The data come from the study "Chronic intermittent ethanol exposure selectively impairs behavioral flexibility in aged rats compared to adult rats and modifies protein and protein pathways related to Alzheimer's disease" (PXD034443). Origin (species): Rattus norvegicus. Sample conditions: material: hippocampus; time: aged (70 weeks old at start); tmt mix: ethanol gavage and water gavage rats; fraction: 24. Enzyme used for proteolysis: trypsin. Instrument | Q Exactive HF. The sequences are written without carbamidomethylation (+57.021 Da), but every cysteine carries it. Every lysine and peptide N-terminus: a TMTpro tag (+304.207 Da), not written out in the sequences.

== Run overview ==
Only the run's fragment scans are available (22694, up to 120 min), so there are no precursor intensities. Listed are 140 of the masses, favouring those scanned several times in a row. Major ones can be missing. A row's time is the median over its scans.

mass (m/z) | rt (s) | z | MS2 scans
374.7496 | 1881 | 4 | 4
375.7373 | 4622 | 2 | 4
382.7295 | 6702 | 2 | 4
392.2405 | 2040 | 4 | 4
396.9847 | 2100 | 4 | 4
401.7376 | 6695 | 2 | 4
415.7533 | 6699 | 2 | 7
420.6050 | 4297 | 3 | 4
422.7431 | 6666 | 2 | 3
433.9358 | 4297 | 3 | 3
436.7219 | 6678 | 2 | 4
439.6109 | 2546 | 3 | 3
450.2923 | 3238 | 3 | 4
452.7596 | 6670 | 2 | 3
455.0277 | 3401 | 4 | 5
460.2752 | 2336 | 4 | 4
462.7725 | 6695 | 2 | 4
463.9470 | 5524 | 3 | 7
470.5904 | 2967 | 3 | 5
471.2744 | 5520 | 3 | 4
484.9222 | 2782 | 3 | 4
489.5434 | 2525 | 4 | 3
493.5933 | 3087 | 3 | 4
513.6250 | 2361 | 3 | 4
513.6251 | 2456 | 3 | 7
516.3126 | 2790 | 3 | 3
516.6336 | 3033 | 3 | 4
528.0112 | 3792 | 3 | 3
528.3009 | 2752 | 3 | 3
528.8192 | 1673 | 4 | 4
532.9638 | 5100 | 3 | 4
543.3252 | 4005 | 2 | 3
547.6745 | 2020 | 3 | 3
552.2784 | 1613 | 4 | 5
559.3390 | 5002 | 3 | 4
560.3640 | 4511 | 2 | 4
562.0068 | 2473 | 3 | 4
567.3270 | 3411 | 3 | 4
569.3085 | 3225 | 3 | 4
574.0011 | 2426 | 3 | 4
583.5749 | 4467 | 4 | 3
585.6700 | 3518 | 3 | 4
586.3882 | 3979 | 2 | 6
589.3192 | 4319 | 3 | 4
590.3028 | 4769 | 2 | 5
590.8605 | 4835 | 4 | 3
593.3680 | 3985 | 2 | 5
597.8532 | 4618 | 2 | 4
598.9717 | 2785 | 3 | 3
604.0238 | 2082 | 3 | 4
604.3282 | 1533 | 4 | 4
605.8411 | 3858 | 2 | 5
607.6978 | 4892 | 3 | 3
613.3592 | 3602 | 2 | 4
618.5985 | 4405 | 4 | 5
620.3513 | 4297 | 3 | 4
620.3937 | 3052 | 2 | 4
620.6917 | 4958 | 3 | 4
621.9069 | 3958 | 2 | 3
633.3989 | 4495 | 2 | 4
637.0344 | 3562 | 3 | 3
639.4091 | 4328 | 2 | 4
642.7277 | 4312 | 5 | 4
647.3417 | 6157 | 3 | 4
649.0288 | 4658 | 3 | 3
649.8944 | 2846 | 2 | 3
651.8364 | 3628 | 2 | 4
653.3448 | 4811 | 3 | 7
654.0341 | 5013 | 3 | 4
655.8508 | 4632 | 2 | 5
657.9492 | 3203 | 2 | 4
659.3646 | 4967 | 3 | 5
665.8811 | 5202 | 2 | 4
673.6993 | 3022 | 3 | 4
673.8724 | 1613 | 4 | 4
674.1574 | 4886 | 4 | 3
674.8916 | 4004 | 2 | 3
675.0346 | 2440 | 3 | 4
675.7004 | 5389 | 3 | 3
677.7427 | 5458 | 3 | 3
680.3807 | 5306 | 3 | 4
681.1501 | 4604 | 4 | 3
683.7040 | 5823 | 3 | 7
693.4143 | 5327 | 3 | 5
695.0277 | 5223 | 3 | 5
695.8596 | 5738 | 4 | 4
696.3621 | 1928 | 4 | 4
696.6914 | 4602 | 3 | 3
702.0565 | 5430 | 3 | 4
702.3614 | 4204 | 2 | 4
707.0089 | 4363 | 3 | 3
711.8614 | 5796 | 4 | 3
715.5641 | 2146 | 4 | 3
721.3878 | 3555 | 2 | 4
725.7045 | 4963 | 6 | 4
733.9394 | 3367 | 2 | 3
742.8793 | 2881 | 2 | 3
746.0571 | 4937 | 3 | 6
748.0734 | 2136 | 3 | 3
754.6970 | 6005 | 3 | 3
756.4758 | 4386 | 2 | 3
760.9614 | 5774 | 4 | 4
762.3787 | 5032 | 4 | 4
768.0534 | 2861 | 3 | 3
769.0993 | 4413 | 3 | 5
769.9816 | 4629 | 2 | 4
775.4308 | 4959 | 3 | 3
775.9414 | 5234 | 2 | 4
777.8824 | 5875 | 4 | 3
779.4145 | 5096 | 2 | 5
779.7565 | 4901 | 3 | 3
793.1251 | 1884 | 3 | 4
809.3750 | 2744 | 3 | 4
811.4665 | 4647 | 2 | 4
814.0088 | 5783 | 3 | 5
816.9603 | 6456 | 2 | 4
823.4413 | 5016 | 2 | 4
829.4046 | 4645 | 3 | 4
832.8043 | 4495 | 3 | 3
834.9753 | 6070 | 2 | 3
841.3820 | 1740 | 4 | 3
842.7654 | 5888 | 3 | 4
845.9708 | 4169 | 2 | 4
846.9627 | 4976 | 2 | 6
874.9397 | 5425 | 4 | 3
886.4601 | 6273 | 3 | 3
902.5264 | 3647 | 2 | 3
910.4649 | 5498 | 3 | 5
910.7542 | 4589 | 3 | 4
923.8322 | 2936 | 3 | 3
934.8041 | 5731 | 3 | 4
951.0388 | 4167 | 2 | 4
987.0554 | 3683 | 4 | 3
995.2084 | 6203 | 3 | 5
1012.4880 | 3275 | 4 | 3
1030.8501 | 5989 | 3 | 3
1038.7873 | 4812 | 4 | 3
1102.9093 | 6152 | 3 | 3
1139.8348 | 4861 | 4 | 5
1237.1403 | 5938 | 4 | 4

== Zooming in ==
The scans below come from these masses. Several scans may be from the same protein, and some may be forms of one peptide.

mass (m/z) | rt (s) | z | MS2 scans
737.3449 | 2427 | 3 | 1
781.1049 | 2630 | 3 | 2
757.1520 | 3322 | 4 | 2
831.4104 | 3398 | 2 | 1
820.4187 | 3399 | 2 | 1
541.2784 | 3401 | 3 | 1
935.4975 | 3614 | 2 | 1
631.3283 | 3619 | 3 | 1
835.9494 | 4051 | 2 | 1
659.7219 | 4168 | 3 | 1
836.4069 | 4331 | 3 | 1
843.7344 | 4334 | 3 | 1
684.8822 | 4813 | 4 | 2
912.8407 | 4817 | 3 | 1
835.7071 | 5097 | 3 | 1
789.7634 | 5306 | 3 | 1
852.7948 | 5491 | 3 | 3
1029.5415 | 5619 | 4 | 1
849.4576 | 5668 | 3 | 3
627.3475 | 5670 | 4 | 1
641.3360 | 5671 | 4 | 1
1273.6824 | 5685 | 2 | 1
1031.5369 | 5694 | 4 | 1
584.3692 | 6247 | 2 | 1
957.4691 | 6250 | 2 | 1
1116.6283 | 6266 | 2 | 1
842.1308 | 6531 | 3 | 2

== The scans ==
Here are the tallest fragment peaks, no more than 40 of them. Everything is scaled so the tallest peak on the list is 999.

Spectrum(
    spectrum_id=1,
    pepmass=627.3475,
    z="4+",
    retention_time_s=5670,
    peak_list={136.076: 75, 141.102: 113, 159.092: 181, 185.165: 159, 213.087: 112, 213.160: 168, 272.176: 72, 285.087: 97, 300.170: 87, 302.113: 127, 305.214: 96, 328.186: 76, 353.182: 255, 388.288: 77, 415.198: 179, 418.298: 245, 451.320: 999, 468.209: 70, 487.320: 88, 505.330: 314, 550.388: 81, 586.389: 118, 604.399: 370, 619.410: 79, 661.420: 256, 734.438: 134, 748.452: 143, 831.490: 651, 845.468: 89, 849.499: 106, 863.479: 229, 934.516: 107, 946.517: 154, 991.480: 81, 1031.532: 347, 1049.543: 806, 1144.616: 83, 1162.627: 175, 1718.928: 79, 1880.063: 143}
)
Interpreted peaks: 451.320 (y(1) +K) | 550.388 (y(2) +V) | 619.410 (y(3) +S[Dehydrated]) | 734.438 (y(4) +D) | 831.490 (y(5) +P) | 946.517 (y(6) +D) | 418.298 (b(1) +I) | 505.330 (b(2) +S) | 604.399 (b(3) +V) | 661.420 (b(4) +G) | 748.452 (b(5) +S) | 863.479 (b(6) +D) | 934.516 (b(7) +A) | 1049.543 (b(8) +D) | 1162.627 (b(9) +L) | 487.320 (b(2)-H2O) | 586.389 (b(3)-H2O) | 845.468 (b(6)-H2O) | 1031.532 (b(8)-H2O) | 1144.616 (b(9)-H2O) | 185.165 (internal LV-CO) | 213.087 (internal DP) | 213.160 (internal LV) | 272.176 (internal IW-CO) | 300.170 (internal IW) | 302.113 (internal WD) | 328.186 (internal DLV) | 415.198 (internal IWD) | 159.092 (immonium W) | 305.214 (intact tag)
Sequences that fit: {"ISVGSDADLVIWDPDS[Dehydrated]VK": "85%", "ISVGSDADLVIWDPD[Dehydrated]SVK": "5%"}
From: Dihydropyrimidinase-related protein 2 (Dpysl2, P47942)

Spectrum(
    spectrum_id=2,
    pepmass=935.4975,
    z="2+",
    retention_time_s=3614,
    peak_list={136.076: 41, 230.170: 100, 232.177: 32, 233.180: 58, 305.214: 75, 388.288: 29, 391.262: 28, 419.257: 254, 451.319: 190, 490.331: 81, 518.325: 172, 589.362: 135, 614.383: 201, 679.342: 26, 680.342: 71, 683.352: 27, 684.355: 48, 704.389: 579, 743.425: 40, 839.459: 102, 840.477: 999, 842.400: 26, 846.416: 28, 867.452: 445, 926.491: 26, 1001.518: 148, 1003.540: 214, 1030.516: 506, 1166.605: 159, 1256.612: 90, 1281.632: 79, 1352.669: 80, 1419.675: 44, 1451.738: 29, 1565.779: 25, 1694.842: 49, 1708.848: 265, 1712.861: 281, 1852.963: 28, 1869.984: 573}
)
Interpreted peaks: 451.319 (y(1) +K) | 614.383 (y(2) +Y) | 743.425 (y(3) +E) | 840.477 (y(4) +P) | 1003.540 (y(5) +Y) | 1166.605 (y(6) +Y) | 1281.632 (y(7) +D) | 1352.669 (y(8) +A) | 1451.738 (y(9) +V) | 419.257 (b(1) +N) | 518.325 (b(2) +V) | 589.362 (b(3) +A) | 704.389 (b(4) +D) | 867.452 (b(5) +Y) | 1030.516 (b(6) +Y) | 1256.612 (b(8) +PE) | 1419.675 (b(9) +Y) | 391.262 (a(1)) | 490.331 (a(2)) | 839.459 (a(5)) | 926.491 (precursor-H2O++) | 1869.984 (precursor) | 136.076 (immonium Y) | 305.214 (intact tag)
Sequences that fit: {"NVADYYPEYK": "99%"}
From: ATPase H+ transporting V0 subunit D1 (Atp6v0d1, F7FFW7)

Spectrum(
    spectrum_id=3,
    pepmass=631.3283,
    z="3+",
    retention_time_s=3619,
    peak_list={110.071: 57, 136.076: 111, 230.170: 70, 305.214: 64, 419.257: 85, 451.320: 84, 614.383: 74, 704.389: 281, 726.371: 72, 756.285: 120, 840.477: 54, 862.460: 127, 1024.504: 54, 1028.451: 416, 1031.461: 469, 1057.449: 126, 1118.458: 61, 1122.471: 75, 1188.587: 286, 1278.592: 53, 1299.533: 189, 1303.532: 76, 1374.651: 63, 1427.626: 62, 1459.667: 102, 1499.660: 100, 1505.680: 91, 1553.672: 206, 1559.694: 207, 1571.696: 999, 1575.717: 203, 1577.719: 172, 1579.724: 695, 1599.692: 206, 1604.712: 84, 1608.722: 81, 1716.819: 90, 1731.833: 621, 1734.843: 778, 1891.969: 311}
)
Interpreted peaks: 451.320 (y(1) +K) | 614.383 (y(2) +Y) | 840.477 (y(4) +PE) | 1374.651 (y(8)) | 419.257 (b(1) +N) | 726.371 (b(4) +VAD[Cation:Na]) | 1278.592 (b(8)) | 1891.969 (precursor) | 136.076 (immonium Y) | 305.214 (intact tag)
Sequences that fit: {"NVADYYPEYK with a sodium ion in place of a proton (+21.982 Da); the site is not settled": "40%"}
From: ATPase H+ transporting V0 subunit D1 (Atp6v0d1, F7FFW7), if the peptide is right

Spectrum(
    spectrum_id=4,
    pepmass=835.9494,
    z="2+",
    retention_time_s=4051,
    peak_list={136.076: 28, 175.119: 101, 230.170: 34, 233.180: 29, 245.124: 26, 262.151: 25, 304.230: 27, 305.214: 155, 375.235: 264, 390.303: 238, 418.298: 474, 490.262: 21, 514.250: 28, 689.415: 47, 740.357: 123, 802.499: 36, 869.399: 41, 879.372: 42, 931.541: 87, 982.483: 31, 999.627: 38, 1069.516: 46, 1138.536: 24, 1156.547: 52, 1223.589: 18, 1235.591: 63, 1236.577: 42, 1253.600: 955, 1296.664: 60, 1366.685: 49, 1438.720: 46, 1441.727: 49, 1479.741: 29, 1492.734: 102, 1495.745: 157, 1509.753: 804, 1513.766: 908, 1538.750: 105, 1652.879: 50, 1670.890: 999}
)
Interpreted peaks: 175.119 (y(1) +R) | 262.151 (y(2) +S) | 375.235 (y(3) +L) | 490.262 (y(4) +D) | 740.357 (y(6) +YS) | 869.399 (y(7) +E) | 982.483 (y(8) +I) | 1069.516 (y(9) +S) | 1156.547 (y(10) +S) | 1253.600 (y(11) +P) | 418.298 (b(1) +L) | 689.415 (b(4) +PSS) | 802.499 (b(5) +I) | 931.541 (b(6) +E) | 1296.664 (b(9) +YSD) | 245.124 (y(2)-NH3) | 1138.536 (y(10)-H2O) | 1235.591 (y(11)-H2O) | 1236.577 (y(11)-NH3) | 390.303 (a(1)) | 1670.890 (precursor) | 514.250 (internal PSSIE) | 136.076 (immonium Y) | 305.214 (intact tag)
Sequences that fit: {"LPSSIEYSDLSR": "99%"}
From: Ubiquitin-protein ligase E3C (Ube3c, D3ZHB7)

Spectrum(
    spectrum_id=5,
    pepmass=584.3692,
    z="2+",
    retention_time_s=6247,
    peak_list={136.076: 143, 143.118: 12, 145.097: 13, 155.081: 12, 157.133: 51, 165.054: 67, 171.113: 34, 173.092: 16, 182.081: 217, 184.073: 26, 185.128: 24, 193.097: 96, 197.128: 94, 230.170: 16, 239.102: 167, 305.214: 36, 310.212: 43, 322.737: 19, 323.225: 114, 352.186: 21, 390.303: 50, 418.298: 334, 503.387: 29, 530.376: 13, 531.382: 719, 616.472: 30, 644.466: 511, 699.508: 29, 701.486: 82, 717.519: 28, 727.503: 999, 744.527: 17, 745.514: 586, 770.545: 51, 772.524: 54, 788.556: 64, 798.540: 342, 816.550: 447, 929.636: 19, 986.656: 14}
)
Interpreted peaks: 182.081 (y(1) +Y) | 239.102 (y(2) +G) | 352.186 (y(3) +I) | 418.298 (b(1) +L) | 531.382 (b(2) +L) | 644.466 (b(3) +L) | 745.514 (b(4) +T) | 816.550 (b(5) +A) | 929.636 (b(6) +I) | 986.656 (b(7) +G) | 727.503 (b(4)-H2O) | 798.540 (b(5)-H2O) | 390.303 (a(1)) | 503.387 (a(2)) | 616.472 (a(3)) | 717.519 (a(4)) | 788.556 (a(5)) | 143.118 (internal IG-CO) | 145.097 (internal TA-CO) | 155.081 (internal TA-H2O) | 157.133 (internal AI-CO) | 171.113 (internal IG) | 173.092 (internal TA) | 185.128 (internal AI) | 136.076 (immonium Y) | 305.214 (intact tag)
Sequences that fit: {"LLLTAIGY": "99%"}
From: ubiquitinyl hydrolase 1 (Usp9x, A0A0G2K2C7)

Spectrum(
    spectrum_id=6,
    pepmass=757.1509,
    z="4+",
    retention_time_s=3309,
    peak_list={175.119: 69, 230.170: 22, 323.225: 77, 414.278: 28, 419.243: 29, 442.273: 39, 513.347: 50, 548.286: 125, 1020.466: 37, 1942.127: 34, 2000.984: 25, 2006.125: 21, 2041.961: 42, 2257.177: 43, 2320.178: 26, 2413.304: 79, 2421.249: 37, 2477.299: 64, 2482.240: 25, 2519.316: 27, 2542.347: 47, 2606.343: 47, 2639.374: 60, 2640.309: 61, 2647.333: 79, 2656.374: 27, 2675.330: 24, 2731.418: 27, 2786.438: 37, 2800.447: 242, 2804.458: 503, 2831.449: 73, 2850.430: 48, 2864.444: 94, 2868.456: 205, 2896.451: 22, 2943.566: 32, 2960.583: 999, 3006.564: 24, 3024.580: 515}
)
Interpreted peaks: no assignments
Sequences that fit: unassigned

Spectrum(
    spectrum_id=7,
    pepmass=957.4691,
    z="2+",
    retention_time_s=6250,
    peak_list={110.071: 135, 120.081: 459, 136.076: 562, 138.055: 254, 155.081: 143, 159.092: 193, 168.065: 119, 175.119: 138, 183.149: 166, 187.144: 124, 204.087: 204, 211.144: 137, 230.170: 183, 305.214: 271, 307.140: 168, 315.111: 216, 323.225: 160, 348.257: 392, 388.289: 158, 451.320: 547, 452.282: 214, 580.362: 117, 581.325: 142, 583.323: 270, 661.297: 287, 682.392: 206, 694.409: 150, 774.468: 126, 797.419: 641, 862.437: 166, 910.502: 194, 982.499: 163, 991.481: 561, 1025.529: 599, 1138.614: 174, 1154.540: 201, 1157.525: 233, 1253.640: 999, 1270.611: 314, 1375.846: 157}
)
Interpreted peaks: 661.297 (y(6)) | 452.282 (b(1) +F) | 583.323 (b(2) +M) | 682.392 (b(3) +V) | 797.419 (b(4) +D) | 910.502 (b(5) +I) | 1025.529 (b(6) +D) | 1138.614 (b(7) +L) | 1253.640 (b(8) +D) | 315.111 (internal PGC) | 120.081 (immonium F) | 305.214 (intact tag)
Sequences that fit: {"FMVDIDLDPGCTLN": "99%"}
From: Threonine--tRNA ligase 1, cytoplasmic (Tars1, Q5XHY5)

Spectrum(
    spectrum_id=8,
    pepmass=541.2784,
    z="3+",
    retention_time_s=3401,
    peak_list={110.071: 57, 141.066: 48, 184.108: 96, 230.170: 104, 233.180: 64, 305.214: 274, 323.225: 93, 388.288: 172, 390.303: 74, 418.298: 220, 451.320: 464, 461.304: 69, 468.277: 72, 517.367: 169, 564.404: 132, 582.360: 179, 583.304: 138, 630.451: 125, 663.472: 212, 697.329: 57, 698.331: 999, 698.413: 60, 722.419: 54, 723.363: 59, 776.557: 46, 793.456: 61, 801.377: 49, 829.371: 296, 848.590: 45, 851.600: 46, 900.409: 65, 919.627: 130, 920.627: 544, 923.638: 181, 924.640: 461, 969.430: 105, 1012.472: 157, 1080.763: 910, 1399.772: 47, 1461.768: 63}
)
Interpreted peaks: 451.320 (y(1) +K) | 582.360 (y(2) +M) | 722.419 (y(4) +S[Dehydrated]A) | 793.456 (y(5) +A) | 468.277 (b(1) +Y) | 583.304 (b(2) +D) | 698.331 (b(3) +D) | 829.371 (b(4) +M) | 900.409 (b(5) +A) | 969.430 (b(6) +S[Dehydrated]) | 801.377 (a(4)) | 305.214 (intact tag)
Sequences that fit: {"YDDMAS[Dehydrated]AMK": "90%"}
From: 14-3-3 protein eta (Ywhah, P68511)

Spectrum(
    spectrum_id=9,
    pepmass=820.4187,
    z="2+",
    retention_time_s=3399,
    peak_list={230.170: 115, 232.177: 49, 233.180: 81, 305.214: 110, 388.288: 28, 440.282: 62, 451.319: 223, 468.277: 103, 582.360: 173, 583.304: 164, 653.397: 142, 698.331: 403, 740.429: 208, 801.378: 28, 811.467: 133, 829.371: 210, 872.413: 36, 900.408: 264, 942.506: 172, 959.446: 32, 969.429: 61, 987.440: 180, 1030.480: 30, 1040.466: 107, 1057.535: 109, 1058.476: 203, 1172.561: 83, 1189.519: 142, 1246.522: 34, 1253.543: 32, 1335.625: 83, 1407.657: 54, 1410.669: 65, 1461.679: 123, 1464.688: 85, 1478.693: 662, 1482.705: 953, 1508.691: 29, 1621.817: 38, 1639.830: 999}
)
Against scan 8, this peptide measures about 18.01 Da heavier. The peaks in common include that scan's b(1), b(2), b(3), b(4), b(5), y(1) and y(2). Moved by the same mass: that scan's b(6) to 987.440, y(4) to 740.429, y(5) to 811.467.
Interpreted peaks: 451.319 (y(1) +K) | 582.360 (y(2) +M) | 653.397 (y(3) +A) | 740.429 (y(4) +S) | 811.467 (y(5) +A) | 942.506 (y(6) +M) | 1057.535 (y(7) +D) | 1172.561 (y(8) +D) | 468.277 (b(1) +Y) | 583.304 (b(2) +D) | 698.331 (b(3) +D) | 829.371 (b(4) +M) | 900.408 (b(5) +A) | 987.440 (b(6) +S) | 1058.476 (b(7) +A) | 1189.519 (b(8) +M) | 969.429 (b(6)-H2O) | 1040.466 (b(7)-H2O) | 440.282 (a(1)) | 801.378 (a(4)) | 872.413 (a(5)) | 959.446 (a(6)) | 1030.480 (a(7)) | 1639.830 (precursor) | 305.214 (intact tag)
Sequences that fit: {"YDDMASAMK": "99%"}
From: 14-3-3 protein eta (Ywhah, P68511)

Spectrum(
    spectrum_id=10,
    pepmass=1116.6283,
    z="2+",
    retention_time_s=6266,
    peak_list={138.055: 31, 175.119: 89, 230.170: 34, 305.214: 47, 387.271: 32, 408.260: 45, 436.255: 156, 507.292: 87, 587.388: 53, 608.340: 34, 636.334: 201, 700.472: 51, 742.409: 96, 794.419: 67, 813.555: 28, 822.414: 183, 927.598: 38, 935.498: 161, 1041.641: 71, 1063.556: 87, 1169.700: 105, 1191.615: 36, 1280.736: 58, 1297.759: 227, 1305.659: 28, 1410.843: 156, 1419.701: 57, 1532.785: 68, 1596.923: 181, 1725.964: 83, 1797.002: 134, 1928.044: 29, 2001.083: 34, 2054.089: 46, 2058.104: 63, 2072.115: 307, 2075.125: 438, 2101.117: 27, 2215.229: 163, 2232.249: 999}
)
Interpreted peaks: 175.119 (y(1) +R) | 387.271 (y(3) +VL) | 587.388 (y(5) +SI) | 700.472 (y(6) +L) | 813.555 (y(7) +I) | 927.598 (y(8) +N) | 1041.641 (y(9) +N) | 1169.700 (y(10) +Q) | 1297.759 (y(11) +Q) | 1410.843 (y(12) +I) | 1596.923 (y(13) +W) | 1725.964 (y(14) +E) | 1797.002 (y(15) +A) | 436.255 (b(1) +M) | 507.292 (b(2) +A) | 636.334 (b(3) +E) | 822.414 (b(4) +W) | 935.498 (b(5) +I) | 1063.556 (b(6) +Q) | 1191.615 (b(7) +Q) | 1305.659 (b(8) +N) | 1419.701 (b(9) +N) | 1532.785 (b(10) +I) | 1280.736 (y(11)-NH3) | 408.260 (a(1)) | 608.340 (a(3)) | 794.419 (a(4)) | 2232.249 (precursor) | 305.214 (intact tag)
Sequences that fit: {"MAEWIQQNNILSIVLR": "99%"}
From: ubiquitinyl hydrolase 1 (Usp9x, A0A0G2K2C7)

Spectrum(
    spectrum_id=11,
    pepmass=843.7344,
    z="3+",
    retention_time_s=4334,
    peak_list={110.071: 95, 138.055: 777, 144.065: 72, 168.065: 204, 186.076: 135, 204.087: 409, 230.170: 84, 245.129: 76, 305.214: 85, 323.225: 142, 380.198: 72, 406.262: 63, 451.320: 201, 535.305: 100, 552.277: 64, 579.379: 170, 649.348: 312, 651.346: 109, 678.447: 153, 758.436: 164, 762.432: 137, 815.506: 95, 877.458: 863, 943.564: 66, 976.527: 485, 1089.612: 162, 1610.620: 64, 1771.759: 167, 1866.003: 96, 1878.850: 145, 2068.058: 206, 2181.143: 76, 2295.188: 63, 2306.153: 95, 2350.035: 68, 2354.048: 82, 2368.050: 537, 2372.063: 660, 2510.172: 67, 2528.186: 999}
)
Interpreted peaks: 451.320 (y(1) +K) | 758.436 (y(4) +GYS) | 1878.850 (y(13)) | 552.277 (b(2) +SC) | 651.346 (b(3) +V) | 1771.759 (b(12)) | 305.214 (intact tag)
Sequences that fit: {"SCVPSCFETVYDGYSK, carrying a sodium ion in place of a proton (+21.982 Da) at an undetermined site": "40%"}
From: Ly-6/neurotoxin-like protein 1 (Lynx1, D4A6F2), if the peptide is right

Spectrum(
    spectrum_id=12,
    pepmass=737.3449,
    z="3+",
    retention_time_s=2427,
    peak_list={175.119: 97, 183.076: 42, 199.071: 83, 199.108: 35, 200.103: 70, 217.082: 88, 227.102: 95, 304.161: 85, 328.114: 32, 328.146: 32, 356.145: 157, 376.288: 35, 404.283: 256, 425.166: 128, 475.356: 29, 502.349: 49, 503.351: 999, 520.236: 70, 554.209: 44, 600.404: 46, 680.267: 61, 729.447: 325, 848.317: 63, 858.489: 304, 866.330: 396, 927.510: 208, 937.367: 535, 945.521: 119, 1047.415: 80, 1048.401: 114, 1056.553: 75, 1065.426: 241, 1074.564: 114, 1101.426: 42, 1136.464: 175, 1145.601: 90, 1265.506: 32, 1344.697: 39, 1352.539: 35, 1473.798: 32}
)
Interpreted peaks: 175.119 (y(1) +R) | 304.161 (y(2) +E) | 520.236 (y(4) +SE) | 680.267 (y(5) +C) | 866.330 (y(7) +EG) | 937.367 (y(8) +A) | 1065.426 (y(9) +Q) | 1136.464 (y(10) +A) | 1265.506 (y(11) +E) | 1352.539 (y(12) +S) | 404.283 (b(1) +V) | 503.351 (b(2) +V) | 600.404 (b(3) +P) | 729.447 (b(4) +E) | 858.489 (b(5) +E) | 945.521 (b(6) +S) | 1074.564 (b(7) +E) | 1145.601 (b(8) +A) | 1344.697 (b(10) +QA) | 848.317 (y(7)-H2O) | 1047.415 (y(9)-H2O) | 1048.401 (y(9)-NH3) | 927.510 (b(6)-H2O) | 1056.553 (b(7)-H2O) | 376.288 (a(1)) | 475.356 (a(2)) | 199.071 (internal ES-H2O) | 199.108 (internal PE-CO) | 200.103 (internal AQ) | 217.082 (internal ES) | 227.102 (internal PE) | 356.145 (internal PEE)
Sequences that fit: {"VVPEESEAQAEGCSEER": "99%"}
From: H/ACA ribonucleoprotein complex subunit 2 (Nhp2, A6HE60)

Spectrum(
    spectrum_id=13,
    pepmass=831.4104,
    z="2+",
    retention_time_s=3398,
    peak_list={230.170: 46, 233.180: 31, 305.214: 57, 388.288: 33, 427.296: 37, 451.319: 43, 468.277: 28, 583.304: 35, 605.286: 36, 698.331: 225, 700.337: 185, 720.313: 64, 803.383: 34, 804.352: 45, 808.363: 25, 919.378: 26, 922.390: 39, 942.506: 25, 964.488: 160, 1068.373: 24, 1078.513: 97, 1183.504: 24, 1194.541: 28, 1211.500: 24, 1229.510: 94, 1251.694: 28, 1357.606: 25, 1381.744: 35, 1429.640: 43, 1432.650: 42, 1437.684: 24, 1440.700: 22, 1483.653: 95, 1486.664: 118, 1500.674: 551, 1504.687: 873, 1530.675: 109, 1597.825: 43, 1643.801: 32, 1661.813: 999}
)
Interpreted peaks: 451.319 (y(1) +K) | 942.506 (y(6)) | 1194.541 (y(8) +D[Cation:Na]D) | 468.277 (b(1) +Y) | 605.286 (b(2) +D[Cation:Na]) | 720.313 (b(3) +D) | 922.390 (b(5) +MA) | 1211.500 (b(8) +SAM) | 1183.504 (a(8)) | 1661.813 (precursor) | 305.214 (intact tag)
Sequences that fit: {"YDDMASAMK, carrying a sodium ion in place of a proton (+21.982 Da) at an undetermined site": "40%"}
From: 14-3-3 protein eta (Ywhah, P68511), if the peptide is right

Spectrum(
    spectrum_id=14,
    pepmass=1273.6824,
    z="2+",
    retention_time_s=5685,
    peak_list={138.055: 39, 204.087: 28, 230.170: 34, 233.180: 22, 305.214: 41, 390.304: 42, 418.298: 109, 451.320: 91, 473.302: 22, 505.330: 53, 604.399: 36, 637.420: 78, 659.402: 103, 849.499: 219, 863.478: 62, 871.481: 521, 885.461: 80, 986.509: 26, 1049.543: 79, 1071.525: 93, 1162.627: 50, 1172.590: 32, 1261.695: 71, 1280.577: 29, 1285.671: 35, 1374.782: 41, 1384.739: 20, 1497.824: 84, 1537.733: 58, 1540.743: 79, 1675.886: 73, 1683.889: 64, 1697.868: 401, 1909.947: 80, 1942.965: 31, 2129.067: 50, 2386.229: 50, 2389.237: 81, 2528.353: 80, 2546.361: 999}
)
Relative to scan 1, the neutral mass is about 39.99 Da heavier. The peaks in common include that scan's b(1), b(2), b(3), b(6), b(8), b(9) and y(1). Moved by the same mass: scan 1's y(6) to 986.509.
Interpreted peaks: 451.320 (y(1) +K) | 637.420 (y(3) +SV) | 849.499 (y(5) +PD) | 986.509 (y(6) +D[Cation:Na]) | 1172.590 (y(7) +W) | 1285.671 (y(8) +I) | 1384.739 (y(9) +V) | 1497.824 (y(10) +L) | 1683.889 (y(12) +AD) | 1942.965 (y(15) +GSD) | 2129.067 (y(17) +SV) | 418.298 (b(1) +I) | 505.330 (b(2) +S) | 604.399 (b(3) +V) | 863.478 (b(6) +GSD) | 1049.543 (b(8) +AD) | 1162.627 (b(9) +L) | 1261.695 (b(10) +V) | 1374.782 (b(11) +I) | 1697.868 (b(13) +WD[Cation:Na]) | 1909.947 (b(15) +PD) | 390.304 (a(1)) | 2546.361 (precursor) | 305.214 (intact tag)
Sequences that fit: {"ISVGSDADLVIWDPDSVK + a sodium ion in place of a proton (+21.982 Da) (site open)": "90%"}
From: Dihydropyrimidinase-related protein 2 (Dpysl2, P47942)

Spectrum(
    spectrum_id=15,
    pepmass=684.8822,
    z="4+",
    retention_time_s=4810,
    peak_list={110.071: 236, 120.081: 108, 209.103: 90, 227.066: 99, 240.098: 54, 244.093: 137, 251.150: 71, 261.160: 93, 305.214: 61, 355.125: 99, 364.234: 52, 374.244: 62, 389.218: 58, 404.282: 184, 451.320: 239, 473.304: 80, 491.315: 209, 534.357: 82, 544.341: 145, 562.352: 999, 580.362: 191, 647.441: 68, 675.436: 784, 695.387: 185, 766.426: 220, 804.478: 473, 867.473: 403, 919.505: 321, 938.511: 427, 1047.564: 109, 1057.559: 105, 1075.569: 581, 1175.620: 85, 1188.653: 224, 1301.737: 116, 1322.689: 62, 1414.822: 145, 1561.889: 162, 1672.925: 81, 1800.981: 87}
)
Interpreted peaks: 451.320 (y(1) +K) | 580.362 (y(2) +E) | 695.387 (y(3) +D) | 766.426 (y(4) +A) | 867.473 (y(5) +T) | 938.511 (y(6) +A) | 1075.569 (y(7) +H) | 1188.653 (y(8) +I) | 1301.737 (y(9) +I) | 1414.822 (y(10) +L) | 1561.889 (y(11) +F) | 404.282 (b(1) +V) | 491.315 (b(2) +S) | 562.352 (b(3) +A) | 675.436 (b(4) +L) | 804.478 (b(5) +E) | 919.505 (b(6) +D) | 1047.564 (b(7) +Q) | 1175.620 (b(8) +Q) | 1322.689 (b(9) +F) | 1057.559 (y(7)-H2O) | 1672.925 (y(12)-NH3) | 1800.981 (y(13)-NH3) | 473.304 (b(2)-H2O) | 544.341 (b(3)-H2O) | 534.357 (a(3)) | 647.441 (a(4)) | 209.103 (internal HA) | 244.093 (internal DQ) | 251.150 (internal IH) | 261.160 (internal FL) | 364.234 (internal IIH) | 374.244 (internal FLI) | 389.218 (internal QFL) | 110.071 (immonium H) | 120.081 (immonium F) | 305.214 (intact tag)
Sequences that fit: {"VSALEDQQFLIIHATADEK": "99%"}
From: A-type potassium channel modulatory protein DPP6 (Dpp6, P46101)

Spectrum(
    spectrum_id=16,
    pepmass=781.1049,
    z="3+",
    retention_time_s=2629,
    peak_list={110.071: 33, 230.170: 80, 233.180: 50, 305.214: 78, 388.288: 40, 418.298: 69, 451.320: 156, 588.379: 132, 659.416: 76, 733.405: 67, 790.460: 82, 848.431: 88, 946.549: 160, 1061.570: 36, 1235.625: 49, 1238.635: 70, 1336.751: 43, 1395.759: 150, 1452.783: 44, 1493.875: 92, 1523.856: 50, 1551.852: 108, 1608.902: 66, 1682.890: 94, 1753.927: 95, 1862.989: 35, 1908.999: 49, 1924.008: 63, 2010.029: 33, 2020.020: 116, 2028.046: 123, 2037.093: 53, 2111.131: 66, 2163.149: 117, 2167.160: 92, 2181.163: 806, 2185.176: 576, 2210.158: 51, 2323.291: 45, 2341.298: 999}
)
Interpreted peaks: 451.320 (y(1) +K) | 588.379 (y(2) +H) | 659.416 (y(3) +A) | 790.460 (y(4) +M) | 946.549 (y(6) +GV) | 1061.570 (y(7) +D) | 1493.875 (y(8) +K) | 1608.902 (y(9) +D) | 1924.008 (y(12) +AED) | 418.298 (b(1) +L) | 733.405 (b(4) +AED) | 848.431 (b(5) +D) | 1395.759 (b(7) +KD) | 1452.783 (b(8) +G) | 1551.852 (b(9) +V) | 1682.890 (b(10) +M) | 1753.927 (b(11) +A) | 1523.856 (a(9)) | 2341.298 (precursor) | 110.071 (immonium H) | 305.214 (intact tag)
Sequences that fit: {"LAEDDKDGVMAHK": "99%"}
From: ubiquitinyl hydrolase 1 (Usp9x, A0A0G2K2C7)

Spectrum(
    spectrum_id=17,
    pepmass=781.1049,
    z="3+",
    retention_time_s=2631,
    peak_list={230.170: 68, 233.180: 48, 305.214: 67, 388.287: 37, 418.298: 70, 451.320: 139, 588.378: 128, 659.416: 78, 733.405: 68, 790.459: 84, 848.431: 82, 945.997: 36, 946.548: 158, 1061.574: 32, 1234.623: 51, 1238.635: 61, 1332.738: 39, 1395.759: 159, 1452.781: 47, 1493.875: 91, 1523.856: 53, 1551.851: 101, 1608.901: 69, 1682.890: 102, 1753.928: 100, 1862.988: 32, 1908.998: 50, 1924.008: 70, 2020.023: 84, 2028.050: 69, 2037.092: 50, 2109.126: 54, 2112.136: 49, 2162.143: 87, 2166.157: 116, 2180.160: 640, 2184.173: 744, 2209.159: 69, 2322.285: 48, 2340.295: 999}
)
Same precursor as scan 16 and at about the same time. Shared peaks include that scan's y(2), y(3), y(4), y(6), y(7), y(8), y(9) and y(12).
Interpreted peaks: 451.320 (y(1) +K) | 588.378 (y(2) +H) | 659.416 (y(3) +A) | 790.459 (y(4) +M) | 946.548 (y(6) +GV) | 1061.574 (y(7) +D) | 1493.875 (y(8) +K) | 1608.901 (y(9) +D) | 1924.008 (y(12) +AED) | 418.298 (b(1) +L) | 733.405 (b(4) +AED) | 848.431 (b(5) +D) | 1395.759 (b(7) +KD) | 1452.781 (b(8) +G) | 1551.851 (b(9) +V) | 1682.890 (b(10) +M) | 1753.928 (b(11) +A) | 945.997 (b(12)++ +H) | 1523.856 (a(9)) | 305.214 (intact tag)
Sequences that fit: {"LAEDDKDGVMAHK": "99%"}
From: ubiquitinyl hydrolase 1 (Usp9x, A0A0G2K2C7)

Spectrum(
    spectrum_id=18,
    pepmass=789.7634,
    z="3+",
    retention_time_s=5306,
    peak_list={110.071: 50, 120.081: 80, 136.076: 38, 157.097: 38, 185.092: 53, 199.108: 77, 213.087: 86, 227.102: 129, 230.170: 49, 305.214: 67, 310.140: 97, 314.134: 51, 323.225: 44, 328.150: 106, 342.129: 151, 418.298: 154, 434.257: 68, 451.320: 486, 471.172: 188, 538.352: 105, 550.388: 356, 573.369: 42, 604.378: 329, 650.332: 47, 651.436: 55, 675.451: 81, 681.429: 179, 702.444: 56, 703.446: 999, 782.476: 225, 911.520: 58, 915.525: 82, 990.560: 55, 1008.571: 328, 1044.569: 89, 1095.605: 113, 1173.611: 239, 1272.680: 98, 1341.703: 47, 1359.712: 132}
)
Interpreted peaks: 451.320 (y(1) +K) | 550.388 (y(2) +V) | 681.429 (y(3) +M) | 782.476 (y(4) +T) | 911.520 (y(5) +E) | 1008.571 (y(6) +P) | 1095.605 (y(7) +S) | 418.298 (b(1) +L) | 604.378 (b(2) +W) | 703.446 (b(3) +V) | 915.525 (b(5) +PD) | 1044.569 (b(6) +E) | 1173.611 (b(7) +E) | 1272.680 (b(8) +V) | 1359.712 (b(9) +S) | 990.560 (y(6)-H2O) | 1341.703 (b(9)-H2O) | 675.451 (a(3)) | 157.097 (internal SP-CO) | 185.092 (internal SP) | 199.108 (internal PE-CO) | 213.087 (internal PD) | 227.102 (internal PE) | 310.140 (internal PET-H2O) | 314.134 (internal SPE) | 328.150 (internal PET) | 342.129 (internal PDE) | 471.172 (internal PDEE) | 305.214 (intact tag)
Sequences that fit: {"LWVPDEEVSPETMVK": "99%"}
From: Sister chromatid cohesion protein PDS5 homolog B (Pds5b, Q6TRW4)

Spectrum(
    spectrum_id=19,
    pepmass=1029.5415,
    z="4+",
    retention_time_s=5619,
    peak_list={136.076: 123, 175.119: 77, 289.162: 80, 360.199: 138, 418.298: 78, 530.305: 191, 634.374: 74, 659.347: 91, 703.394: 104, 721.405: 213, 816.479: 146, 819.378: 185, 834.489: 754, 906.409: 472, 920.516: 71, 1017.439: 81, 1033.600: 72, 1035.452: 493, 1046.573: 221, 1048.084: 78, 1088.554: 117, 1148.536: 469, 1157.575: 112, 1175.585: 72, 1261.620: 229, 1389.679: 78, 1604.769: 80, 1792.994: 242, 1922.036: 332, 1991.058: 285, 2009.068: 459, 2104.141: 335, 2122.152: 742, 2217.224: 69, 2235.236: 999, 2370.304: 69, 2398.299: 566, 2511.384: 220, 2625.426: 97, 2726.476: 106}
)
Interpreted peaks: 175.119 (y(1) +R) | 289.162 (y(2) +N) | 360.199 (y(3) +A) | 530.305 (y(5) +GL) | 659.347 (y(6) +E) | 819.378 (y(7) +C) | 906.409 (y(8) +S) | 1035.452 (y(9) +E) | 1148.536 (y(10) +L) | 1261.620 (y(11) +L) | 1389.679 (y(12) +Q) | 1604.769 (y(14) +NT) | 418.298 (b(1) +L) | 634.374 (b(3) +SE) | 721.405 (b(4) +S) | 834.489 (b(5) +L) | 1046.573 (b(7) +PD) | 1792.994 (b(11)) | 1922.036 (b(12) +E) | 2009.068 (b(13) +S) | 2122.152 (b(14) +I) | 2235.236 (b(15) +I) | 2398.299 (b(16) +Y) | 2511.384 (b(17) +I) | 2625.426 (b(18) +N) | 2726.476 (b(19) +T) | 1017.439 (y(9)-H2O) | 1088.554 (y(19)-H2O++) | 703.394 (b(4)-H2O) | 816.479 (b(5)-H2O) | 1991.058 (b(13)-H2O) | 2104.141 (b(14)-H2O) | 2217.224 (b(15)-H2O) | 2370.304 (a(16)) | 136.076 (immonium Y)
Sequences that fit: {"LSESLPDAQDKESIIYINTQLLESCEGLANR": "99%"}
From: Tyrosine-protein kinase Mer (Mertk, P57097)

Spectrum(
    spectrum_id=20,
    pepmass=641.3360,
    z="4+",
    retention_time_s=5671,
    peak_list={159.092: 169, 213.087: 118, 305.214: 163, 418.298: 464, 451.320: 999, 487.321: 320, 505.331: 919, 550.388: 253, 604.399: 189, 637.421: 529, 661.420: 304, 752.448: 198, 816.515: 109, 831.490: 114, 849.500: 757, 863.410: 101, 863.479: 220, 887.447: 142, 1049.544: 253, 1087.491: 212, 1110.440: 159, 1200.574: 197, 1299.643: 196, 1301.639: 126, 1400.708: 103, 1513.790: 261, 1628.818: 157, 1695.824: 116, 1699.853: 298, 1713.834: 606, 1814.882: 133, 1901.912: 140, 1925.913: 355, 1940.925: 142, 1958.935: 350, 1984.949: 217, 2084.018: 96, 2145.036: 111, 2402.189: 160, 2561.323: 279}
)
Relative to scan 14, this peptide measures about 15.96 Da heavier. Shared peaks include that scan's b(1), b(2), b(3), b(6), b(8), y(1), y(3) and y(5). Moved by the same mass: scan 14's b(13) to 1713.834, b(15) to 1925.913, y(8) to 1301.639, y(9) to 1400.708, y(10) to 1513.790.
Interpreted peaks: 451.320 (y(1) +K) | 550.388 (y(2) +V) | 637.421 (y(3) +S) | 752.448 (y(4) +D) | 849.500 (y(5) +P) | 1301.639 (y(8) +IWD[Cation:Ca]) | 1400.708 (y(9) +V) | 1513.790 (y(10) +L) | 1628.818 (y(11) +D) | 1699.853 (y(12) +A) | 1814.882 (y(13) +D) | 1901.912 (y(14) +S) | 1958.935 (y(15) +G) | 2145.036 (y(17) +SV) | 418.298 (b(1) +I) | 505.331 (b(2) +S) | 604.399 (b(3) +V) | 661.420 (b(4) +G) | 863.479 (b(6) +SD) | 1049.544 (b(8) +AD) | 1713.834 (b(13)) | 1925.913 (b(15) +PD) | 831.490 (y(5)-H2O) | 1940.925 (y(15)-H2O) | 487.321 (b(2)-H2O) | 1695.824 (b(13)-H2O) | 213.087 (internal PD) | 159.092 (immonium W) | 305.214 (intact tag)
Sequences that fit: {"ISVGSDADLVIWDPDSVK with a calcium ion in place of two protons (+37.947 Da) (unlocalised)": "90%"}
From: Dihydropyrimidinase-related protein 2 (Dpysl2, P47942)

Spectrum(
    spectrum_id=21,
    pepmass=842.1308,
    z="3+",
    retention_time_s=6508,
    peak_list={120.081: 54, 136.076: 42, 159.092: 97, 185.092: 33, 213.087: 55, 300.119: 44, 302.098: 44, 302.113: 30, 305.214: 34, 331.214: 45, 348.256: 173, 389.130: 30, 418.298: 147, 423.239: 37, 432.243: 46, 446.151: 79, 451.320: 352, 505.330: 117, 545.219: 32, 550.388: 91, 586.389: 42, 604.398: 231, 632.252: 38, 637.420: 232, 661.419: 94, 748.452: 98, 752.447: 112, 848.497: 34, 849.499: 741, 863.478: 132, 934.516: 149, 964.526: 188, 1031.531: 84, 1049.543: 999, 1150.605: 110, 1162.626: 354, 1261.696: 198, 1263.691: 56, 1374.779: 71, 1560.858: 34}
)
Against scan 1, the neutral mass is about 18.01 Da heavier. The peaks in common include scan 1's b(4), b(5), b(6), b(7), b(8), b(9), y(1) and y(2). Moved by the same mass: scan 1's y(3) to 637.420, y(4) to 752.447, y(5) to 849.499, y(6) to 964.526.
Interpreted peaks: 451.320 (y(1) +K) | 550.388 (y(2) +V) | 637.420 (y(3) +S) | 752.447 (y(4) +D) | 849.499 (y(5) +P) | 964.526 (y(6) +D) | 1150.605 (y(7) +W) | 1263.691 (y(8) +I) | 418.298 (b(1) +I) | 505.330 (b(2) +S) | 604.398 (b(3) +V) | 661.419 (b(4) +G) | 748.452 (b(5) +S) | 863.478 (b(6) +D) | 934.516 (b(7) +A) | 1049.543 (b(8) +D) | 1162.626 (b(9) +L) | 1261.696 (b(10) +V) | 1374.779 (b(11) +I) | 1560.858 (b(12) +W) | 586.389 (b(3)-H2O) | 1031.531 (b(8)-H2O) | 185.092 (internal DP-CO) | 213.087 (internal DP) | 300.119 (internal PDS) | 302.098 (internal DAD) | 302.113 (internal WD) | 389.130 (internal SDAD) | 159.092 (immonium W) | 305.214 (intact tag)
Sequences that fit: {"ISVGSDADLVIWDPDSVK": "99%"}
From: Dihydropyrimidinase-related protein 2 (Dpysl2, P47942)

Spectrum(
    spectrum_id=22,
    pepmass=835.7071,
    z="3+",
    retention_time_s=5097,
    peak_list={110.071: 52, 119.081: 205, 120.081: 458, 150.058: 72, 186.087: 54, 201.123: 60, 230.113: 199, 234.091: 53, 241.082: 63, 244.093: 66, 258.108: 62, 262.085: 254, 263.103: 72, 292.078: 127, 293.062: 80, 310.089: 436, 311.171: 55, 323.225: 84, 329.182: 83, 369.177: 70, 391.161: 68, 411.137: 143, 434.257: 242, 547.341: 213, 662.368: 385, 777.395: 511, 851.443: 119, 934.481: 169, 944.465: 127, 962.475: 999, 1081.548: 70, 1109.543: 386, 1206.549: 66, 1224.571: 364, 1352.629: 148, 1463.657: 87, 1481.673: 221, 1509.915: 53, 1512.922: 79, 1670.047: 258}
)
Interpreted peaks: 150.058 (y(1) +M) | 310.089 (y(2) +C) | 411.137 (y(3) +T) | 434.257 (b(1) +E) | 547.341 (b(2) +L) | 662.368 (b(3) +D) | 777.395 (b(4) +D) | 962.475 (b(6) +GQ) | 1109.543 (b(7) +F) | 1224.571 (b(8) +D) | 1352.629 (b(9) +Q) | 1481.673 (b(10) +E) | 292.078 (y(2)-H2O) | 944.465 (b(6)-H2O) | 1206.549 (b(8)-H2O) | 1463.657 (b(10)-H2O) | 934.481 (a(6)) | 1081.548 (a(7)) | 186.087 (internal GQ) | 201.123 (internal VT) | 230.113 (internal TQ) | 234.091 (internal TC-CO) | 244.093 (internal DQ) | 258.108 (internal QE) | 262.085 (internal TC) | 263.103 (internal FD) | 311.171 (internal VTQ-H2O) | 329.182 (internal VTQ) | 391.161 (internal QFD) | 120.081 (immonium F)
Sequences that fit: {"ELDDGQFDQEEGVTQVTCM": "99%"}
From: Raftlin family member 2 (Rftn2, A0A8I5XV77)

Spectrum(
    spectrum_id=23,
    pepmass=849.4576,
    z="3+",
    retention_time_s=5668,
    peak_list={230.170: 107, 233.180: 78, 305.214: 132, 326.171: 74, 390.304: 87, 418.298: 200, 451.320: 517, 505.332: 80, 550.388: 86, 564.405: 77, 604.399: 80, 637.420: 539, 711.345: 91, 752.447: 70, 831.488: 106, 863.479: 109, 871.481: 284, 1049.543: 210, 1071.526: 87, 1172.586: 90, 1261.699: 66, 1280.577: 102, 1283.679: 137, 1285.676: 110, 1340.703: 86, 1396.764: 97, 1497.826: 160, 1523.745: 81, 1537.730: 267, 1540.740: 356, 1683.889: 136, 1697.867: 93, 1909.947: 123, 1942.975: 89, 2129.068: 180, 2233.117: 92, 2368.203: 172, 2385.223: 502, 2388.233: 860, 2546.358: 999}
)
The same neutral mass as scan 14, at another charge and at about the same time. The peaks in common include that scan's y(1), y(3), y(7), y(8), y(10), y(12), y(15) and y(17).
Interpreted peaks: 451.320 (y(1) +K) | 550.388 (y(2) +V) | 637.420 (y(3) +S) | 752.447 (y(4) +D) | 1172.586 (y(7) +WD[Cation:Na]P) | 1285.676 (y(8) +I) | 1497.826 (y(10) +LV) | 1683.889 (y(12) +AD) | 1942.975 (y(15) +GSD) | 2129.068 (y(17) +SV) | 418.298 (b(1) +I) | 505.332 (b(2) +S) | 604.399 (b(3) +V) | 863.479 (b(6) +GSD) | 1049.543 (b(8) +AD) | 1261.699 (b(10) +LV) | 1697.867 (b(13) +IWD[Cation:Na]) | 1909.947 (b(15) +PD) | 831.488 (y(5)-H2O) | 390.304 (a(1)) | 2546.358 (precursor) | 305.214 (intact tag)
Sequences that fit: {"ISVGSDADLVIWDPDSVK and a sodium ion in place of a proton (+21.982 Da), position not fixed by the fragments": "90%"}
From: Dihydropyrimidinase-related protein 2 (Dpysl2, P47942)

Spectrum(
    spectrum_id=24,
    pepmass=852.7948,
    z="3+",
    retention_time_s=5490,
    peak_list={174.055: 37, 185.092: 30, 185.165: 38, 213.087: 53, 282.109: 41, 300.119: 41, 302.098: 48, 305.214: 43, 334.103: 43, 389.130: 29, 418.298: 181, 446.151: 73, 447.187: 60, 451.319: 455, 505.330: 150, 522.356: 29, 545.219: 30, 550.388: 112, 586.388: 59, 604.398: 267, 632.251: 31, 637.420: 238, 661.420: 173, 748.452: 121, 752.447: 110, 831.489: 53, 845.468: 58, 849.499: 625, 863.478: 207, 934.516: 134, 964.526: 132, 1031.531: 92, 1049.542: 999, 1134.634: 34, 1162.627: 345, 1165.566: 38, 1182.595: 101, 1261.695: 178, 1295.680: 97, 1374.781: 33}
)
Relative to scan 21, this peptide measures about 31.99 Da heavier. Recurring here: that scan's b(10), b(11), y(1), y(2), y(3), y(4), y(5) and y(6). Shifted by that mass: that scan's y(7) to 1182.595, y(8) to 1295.680.
Interpreted peaks: 451.319 (y(1) +K) | 550.388 (y(2) +V) | 637.420 (y(3) +S) | 752.447 (y(4) +D) | 849.499 (y(5) +P) | 964.526 (y(6) +D) | 1182.595 (y(7) +W[Dioxidation]) | 1295.680 (y(8) +I) | 418.298 (b(1) +I) | 505.330 (b(2) +S) | 604.398 (b(3) +V) | 661.420 (b(4) +G) | 748.452 (b(5) +S) | 863.478 (b(6) +D) | 934.516 (b(7) +A) | 1049.542 (b(8) +D) | 1162.627 (b(9) +L) | 1261.695 (b(10) +V) | 1374.781 (b(11) +I) | 831.489 (y(5)-H2O) | 1165.566 (y(7)-NH3) | 586.388 (b(3)-H2O) | 845.468 (b(6)-H2O) | 1031.531 (b(8)-H2O) | 1134.634 (a(9)) | 185.092 (internal DP-CO) | 213.087 (internal DP) | 282.109 (internal PDS-H2O) | 300.119 (internal PDS) | 302.098 (internal DAD) | 334.103 (internal W[Dioxidation]D) | 389.130 (internal SDAD) | 447.187 (internal IW[Dioxidation]D) | 305.214 (intact tag)
Sequences that fit: {"ISVGSDADLVIW[Dioxidation]DPDSVK": "90%"}
From: Dihydropyrimidinase-related protein 2 (Dpysl2, P47942)

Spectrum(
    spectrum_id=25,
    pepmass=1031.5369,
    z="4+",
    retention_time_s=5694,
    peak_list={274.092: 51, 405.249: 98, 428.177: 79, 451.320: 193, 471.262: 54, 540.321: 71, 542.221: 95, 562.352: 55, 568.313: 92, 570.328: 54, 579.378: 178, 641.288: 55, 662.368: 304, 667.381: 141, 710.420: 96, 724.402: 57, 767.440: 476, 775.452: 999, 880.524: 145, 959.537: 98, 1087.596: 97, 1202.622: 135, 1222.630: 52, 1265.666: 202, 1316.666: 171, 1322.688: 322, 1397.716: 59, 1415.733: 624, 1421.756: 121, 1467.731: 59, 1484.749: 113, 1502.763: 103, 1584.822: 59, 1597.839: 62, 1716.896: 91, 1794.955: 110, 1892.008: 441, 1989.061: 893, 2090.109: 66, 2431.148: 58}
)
Interpreted peaks: 451.320 (y(1) +K) | 579.378 (y(2) +Q) | 710.420 (y(3) +M) | 767.440 (y(4) +G) | 880.524 (y(5) +L) | 1265.666 (y(8) +PCQ) | 1322.688 (y(9) +G) | 1421.756 (y(10) +V) | 1584.822 (y(11) +Y) | 1794.955 (y(13) +PL) | 1892.008 (y(14) +P) | 1989.061 (y(15) +P) | 2090.109 (y(16) +T) | 662.368 (b(3) +ELD) | 775.452 (b(4) +L) | 959.537 (b(6) +PS) | 1087.596 (b(7) +Q) | 1202.622 (b(8) +D) | 1316.666 (b(9) +N) | 1415.733 (b(10) +V) | 1502.763 (b(11) +S) | 1716.896 (b(13) +LT) | 562.352 (y(2)-NH3) | 1397.716 (b(10)-H2O) | 1484.749 (b(11)-H2O) | 1597.839 (b(12)-H2O) | 405.249 (internal PPPL) | 428.177 (internal PSQD) | 471.262 (internal PPLY) | 542.221 (internal PSQDN) | 568.313 (internal PPPLY) | 570.328 (internal PPLYV) | 641.288 (internal PSQDNV) | 667.381 (internal PPPLYV)
Sequences that fit: {"ELDLPSQDNVSLTSTETPPPLYVGPCQLGMQK": "99%"}
From: Inactive rhomboid protein 1 (Rhbdf1, Q499S9)

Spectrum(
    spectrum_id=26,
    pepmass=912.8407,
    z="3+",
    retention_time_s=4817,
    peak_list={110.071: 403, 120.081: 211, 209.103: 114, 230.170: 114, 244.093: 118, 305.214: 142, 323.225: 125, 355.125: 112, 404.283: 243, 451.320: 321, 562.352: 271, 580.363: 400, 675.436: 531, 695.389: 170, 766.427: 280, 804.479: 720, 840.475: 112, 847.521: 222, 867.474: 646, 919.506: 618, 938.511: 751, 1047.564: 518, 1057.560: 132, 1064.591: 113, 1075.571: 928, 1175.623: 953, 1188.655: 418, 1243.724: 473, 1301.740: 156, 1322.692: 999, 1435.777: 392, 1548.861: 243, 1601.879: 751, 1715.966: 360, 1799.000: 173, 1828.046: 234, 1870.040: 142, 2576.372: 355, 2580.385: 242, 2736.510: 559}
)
The same neutral mass as scan 15, in a different charge state and at about the same time. Recurring here: scan 15's y(2), y(3), y(4), y(5), y(6), y(7), y(8) and y(9).
Interpreted peaks: 451.320 (y(1) +K) | 580.363 (y(2) +E) | 695.389 (y(3) +D) | 766.427 (y(4) +A) | 867.474 (y(5) +T) | 938.511 (y(6) +A) | 1075.571 (y(7) +H) | 1188.655 (y(8) +I) | 1301.740 (y(9) +I) | 404.283 (b(1) +V) | 562.352 (b(3) +SA) | 675.436 (b(4) +L) | 804.479 (b(5) +E) | 919.506 (b(6) +D) | 1047.564 (b(7) +Q) | 1175.623 (b(8) +Q) | 1322.692 (b(9) +F) | 1435.777 (b(10) +L) | 1548.861 (b(11) +I) | 1799.000 (b(13) +IH) | 1870.040 (b(14) +A) | 1057.560 (y(7)-H2O) | 2736.510 (precursor) | 209.103 (internal HA) | 244.093 (internal DQ) | 110.071 (immonium H) | 120.081 (immonium F) | 305.214 (intact tag)
Sequences that fit: {"VSALEDQQFLIIHATADEK": "99%"}
From: A-type potassium channel modulatory protein DPP6 (Dpp6, P46101)

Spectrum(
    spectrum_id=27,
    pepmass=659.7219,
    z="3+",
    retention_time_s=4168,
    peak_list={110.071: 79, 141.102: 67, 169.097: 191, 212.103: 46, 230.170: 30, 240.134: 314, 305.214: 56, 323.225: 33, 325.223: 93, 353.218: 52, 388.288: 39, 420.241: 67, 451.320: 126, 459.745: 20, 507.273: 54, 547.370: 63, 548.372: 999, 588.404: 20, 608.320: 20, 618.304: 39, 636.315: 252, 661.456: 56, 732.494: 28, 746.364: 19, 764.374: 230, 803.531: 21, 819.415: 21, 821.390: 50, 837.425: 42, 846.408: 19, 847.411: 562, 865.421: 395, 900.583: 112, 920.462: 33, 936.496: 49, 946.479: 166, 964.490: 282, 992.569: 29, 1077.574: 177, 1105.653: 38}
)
Interpreted peaks: 451.320 (y(1) +K) | 548.372 (y(2) +P) | 661.456 (y(3) +I) | 732.494 (y(4) +A) | 803.531 (y(5) +A) | 900.583 (y(6) +P) | 420.241 (b(1) +D) | 507.273 (b(2) +S) | 636.315 (b(3) +E) | 764.374 (b(4) +Q) | 865.421 (b(5) +T) | 964.490 (b(6) +V) | 1077.574 (b(7) +I) | 618.304 (b(3)-H2O) | 746.364 (b(4)-H2O) | 847.411 (b(5)-H2O) | 946.479 (b(6)-H2O) | 608.320 (a(3)) | 837.425 (a(5)) | 936.496 (a(6)) | 141.102 (internal PA-CO) | 169.097 (internal PA) | 240.134 (internal PAA) | 353.218 (internal IPAA) | 305.214 (intact tag)
Sequences that fit: {"DSEQTVIPAAIPK": "99%"}
From: Serine/threonine-protein kinase WNK1 (Wnk1, Q9JIH7)

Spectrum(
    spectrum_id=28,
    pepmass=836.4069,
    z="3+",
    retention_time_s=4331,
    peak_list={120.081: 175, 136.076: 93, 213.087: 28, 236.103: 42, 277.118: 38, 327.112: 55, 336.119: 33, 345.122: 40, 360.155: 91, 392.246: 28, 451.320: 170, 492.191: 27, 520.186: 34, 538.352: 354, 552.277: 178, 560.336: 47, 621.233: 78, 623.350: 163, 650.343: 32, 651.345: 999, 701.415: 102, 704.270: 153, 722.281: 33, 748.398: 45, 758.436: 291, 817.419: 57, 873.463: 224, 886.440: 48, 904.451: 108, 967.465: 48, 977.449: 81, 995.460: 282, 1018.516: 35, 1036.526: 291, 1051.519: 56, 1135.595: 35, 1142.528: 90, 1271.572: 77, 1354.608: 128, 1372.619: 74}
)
Interpreted peaks: 451.320 (y(1) +K) | 538.352 (y(2) +S) | 701.415 (y(3) +Y) | 758.436 (y(4) +G) | 873.463 (y(5) +D) | 1036.526 (y(6) +Y) | 1135.595 (y(7) +V) | 392.246 (b(1) +S) | 552.277 (b(2) +C) | 651.345 (b(3) +V) | 748.398 (b(4) +P) | 995.460 (b(6) +SC) | 1142.528 (b(7) +F) | 1271.572 (b(8) +E) | 1372.619 (b(9) +T) | 1018.516 (y(6)-H2O) | 817.419 (b(5)-H2O) | 977.449 (b(6)-H2O) | 1354.608 (b(9)-H2O) | 623.350 (a(3)) | 967.465 (a(6)) | 277.118 (internal FE) | 327.112 (internal PSC-H2O) | 336.119 (internal YDG) | 345.122 (internal PSC) | 492.191 (internal PSCF) | 621.233 (internal PSCFE) | 722.281 (internal PSCFET) | 120.081 (immonium F) | 136.076 (immonium Y)
Sequences that fit: {"SCVPSCFETVYDGYSK": "99%"}
From: Ly-6/neurotoxin-like protein 1 (Lynx1, D4A6F2)

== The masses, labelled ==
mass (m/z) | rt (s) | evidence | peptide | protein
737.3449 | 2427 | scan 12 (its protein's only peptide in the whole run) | VVPEESEAQAEGCSEER | Nhp2 (rests on one peptide)
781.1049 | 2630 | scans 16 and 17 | LAEDDKDGVMAHK | Usp9x
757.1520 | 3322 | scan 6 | unassigned | -
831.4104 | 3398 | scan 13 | YDDMASAMK with a sodium ion in place of a proton (+21.982 Da) (unlocalised) (only a guess) | Ywhah, if the peptide is right
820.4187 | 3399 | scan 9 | YDDMASAMK | Ywhah
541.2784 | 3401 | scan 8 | YDDMAS[Dehydrated]AMK | Ywhah
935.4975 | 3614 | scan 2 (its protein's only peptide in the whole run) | NVADYYPEYK | Atp6v0d1 (rests on one peptide)
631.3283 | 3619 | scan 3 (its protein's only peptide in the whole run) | NVADYYPEYK and a sodium ion in place of a proton (+21.982 Da), position not fixed by the fragments (only a guess) | Atp6v0d1, if the peptide is right (rests on one peptide)
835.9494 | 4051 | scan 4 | LPSSIEYSDLSR | Ube3c
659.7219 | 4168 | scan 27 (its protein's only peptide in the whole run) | DSEQTVIPAAIPK | Wnk1 (rests on one peptide)
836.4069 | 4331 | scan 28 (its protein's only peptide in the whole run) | SCVPSCFETVYDGYSK | Lynx1 (rests on one peptide)
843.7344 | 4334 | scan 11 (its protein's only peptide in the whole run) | SCVPSCFETVYDGYSK plus a sodium ion in place of a proton (+21.982 Da), site not determined (only a guess) | Lynx1, if the peptide is right (rests on one peptide)
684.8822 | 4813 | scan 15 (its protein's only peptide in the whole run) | VSALEDQQFLIIHATADEK | Dpp6 (rests on one peptide)
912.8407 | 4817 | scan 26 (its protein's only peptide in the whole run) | VSALEDQQFLIIHATADEK | Dpp6 (rests on one peptide)
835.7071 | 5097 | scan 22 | ELDDGQFDQEEGVTQVTCM | Rftn2
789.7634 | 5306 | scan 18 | LWVPDEEVSPETMVK | Pds5b
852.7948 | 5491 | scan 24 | ISVGSDADLVIW[Dioxidation]DPDSVK | Dpysl2
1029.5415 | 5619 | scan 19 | LSESLPDAQDKESIIYINTQLLESCEGLANR | Mertk
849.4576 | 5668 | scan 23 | ISVGSDADLVIWDPDSVK with a sodium ion in place of a proton (+21.982 Da) (unlocalised) | Dpysl2
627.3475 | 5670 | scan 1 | ISVGSDADLVIWDPDS[Dehydrated]VK (site uncertain) | Dpysl2
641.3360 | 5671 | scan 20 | ISVGSDADLVIWDPDSVK plus a calcium ion in place of two protons (+37.947 Da), site not determined | Dpysl2
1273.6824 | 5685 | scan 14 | ISVGSDADLVIWDPDSVK with a sodium ion in place of a proton (+21.982 Da) (unlocalised) | Dpysl2
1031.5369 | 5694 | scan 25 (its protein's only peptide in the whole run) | ELDLPSQDNVSLTSTETPPPLYVGPCQLGMQK | Rhbdf1 (rests on one peptide)
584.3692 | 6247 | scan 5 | LLLTAIGY | Usp9x
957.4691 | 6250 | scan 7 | FMVDIDLDPGCTLN | Tars1
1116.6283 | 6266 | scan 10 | MAEWIQQNNILSIVLR | Usp9x
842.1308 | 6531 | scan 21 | ISVGSDADLVIWDPDSVK | Dpysl2

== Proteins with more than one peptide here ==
- Scans 5, 10, 16 and 17: 3 peptides of ubiquitinyl hydrolase 1 (Usp9x, A0A0G2K2C7). These scans cover residues 386-401, 494-506 and 1162-1169 of its 2559 residues.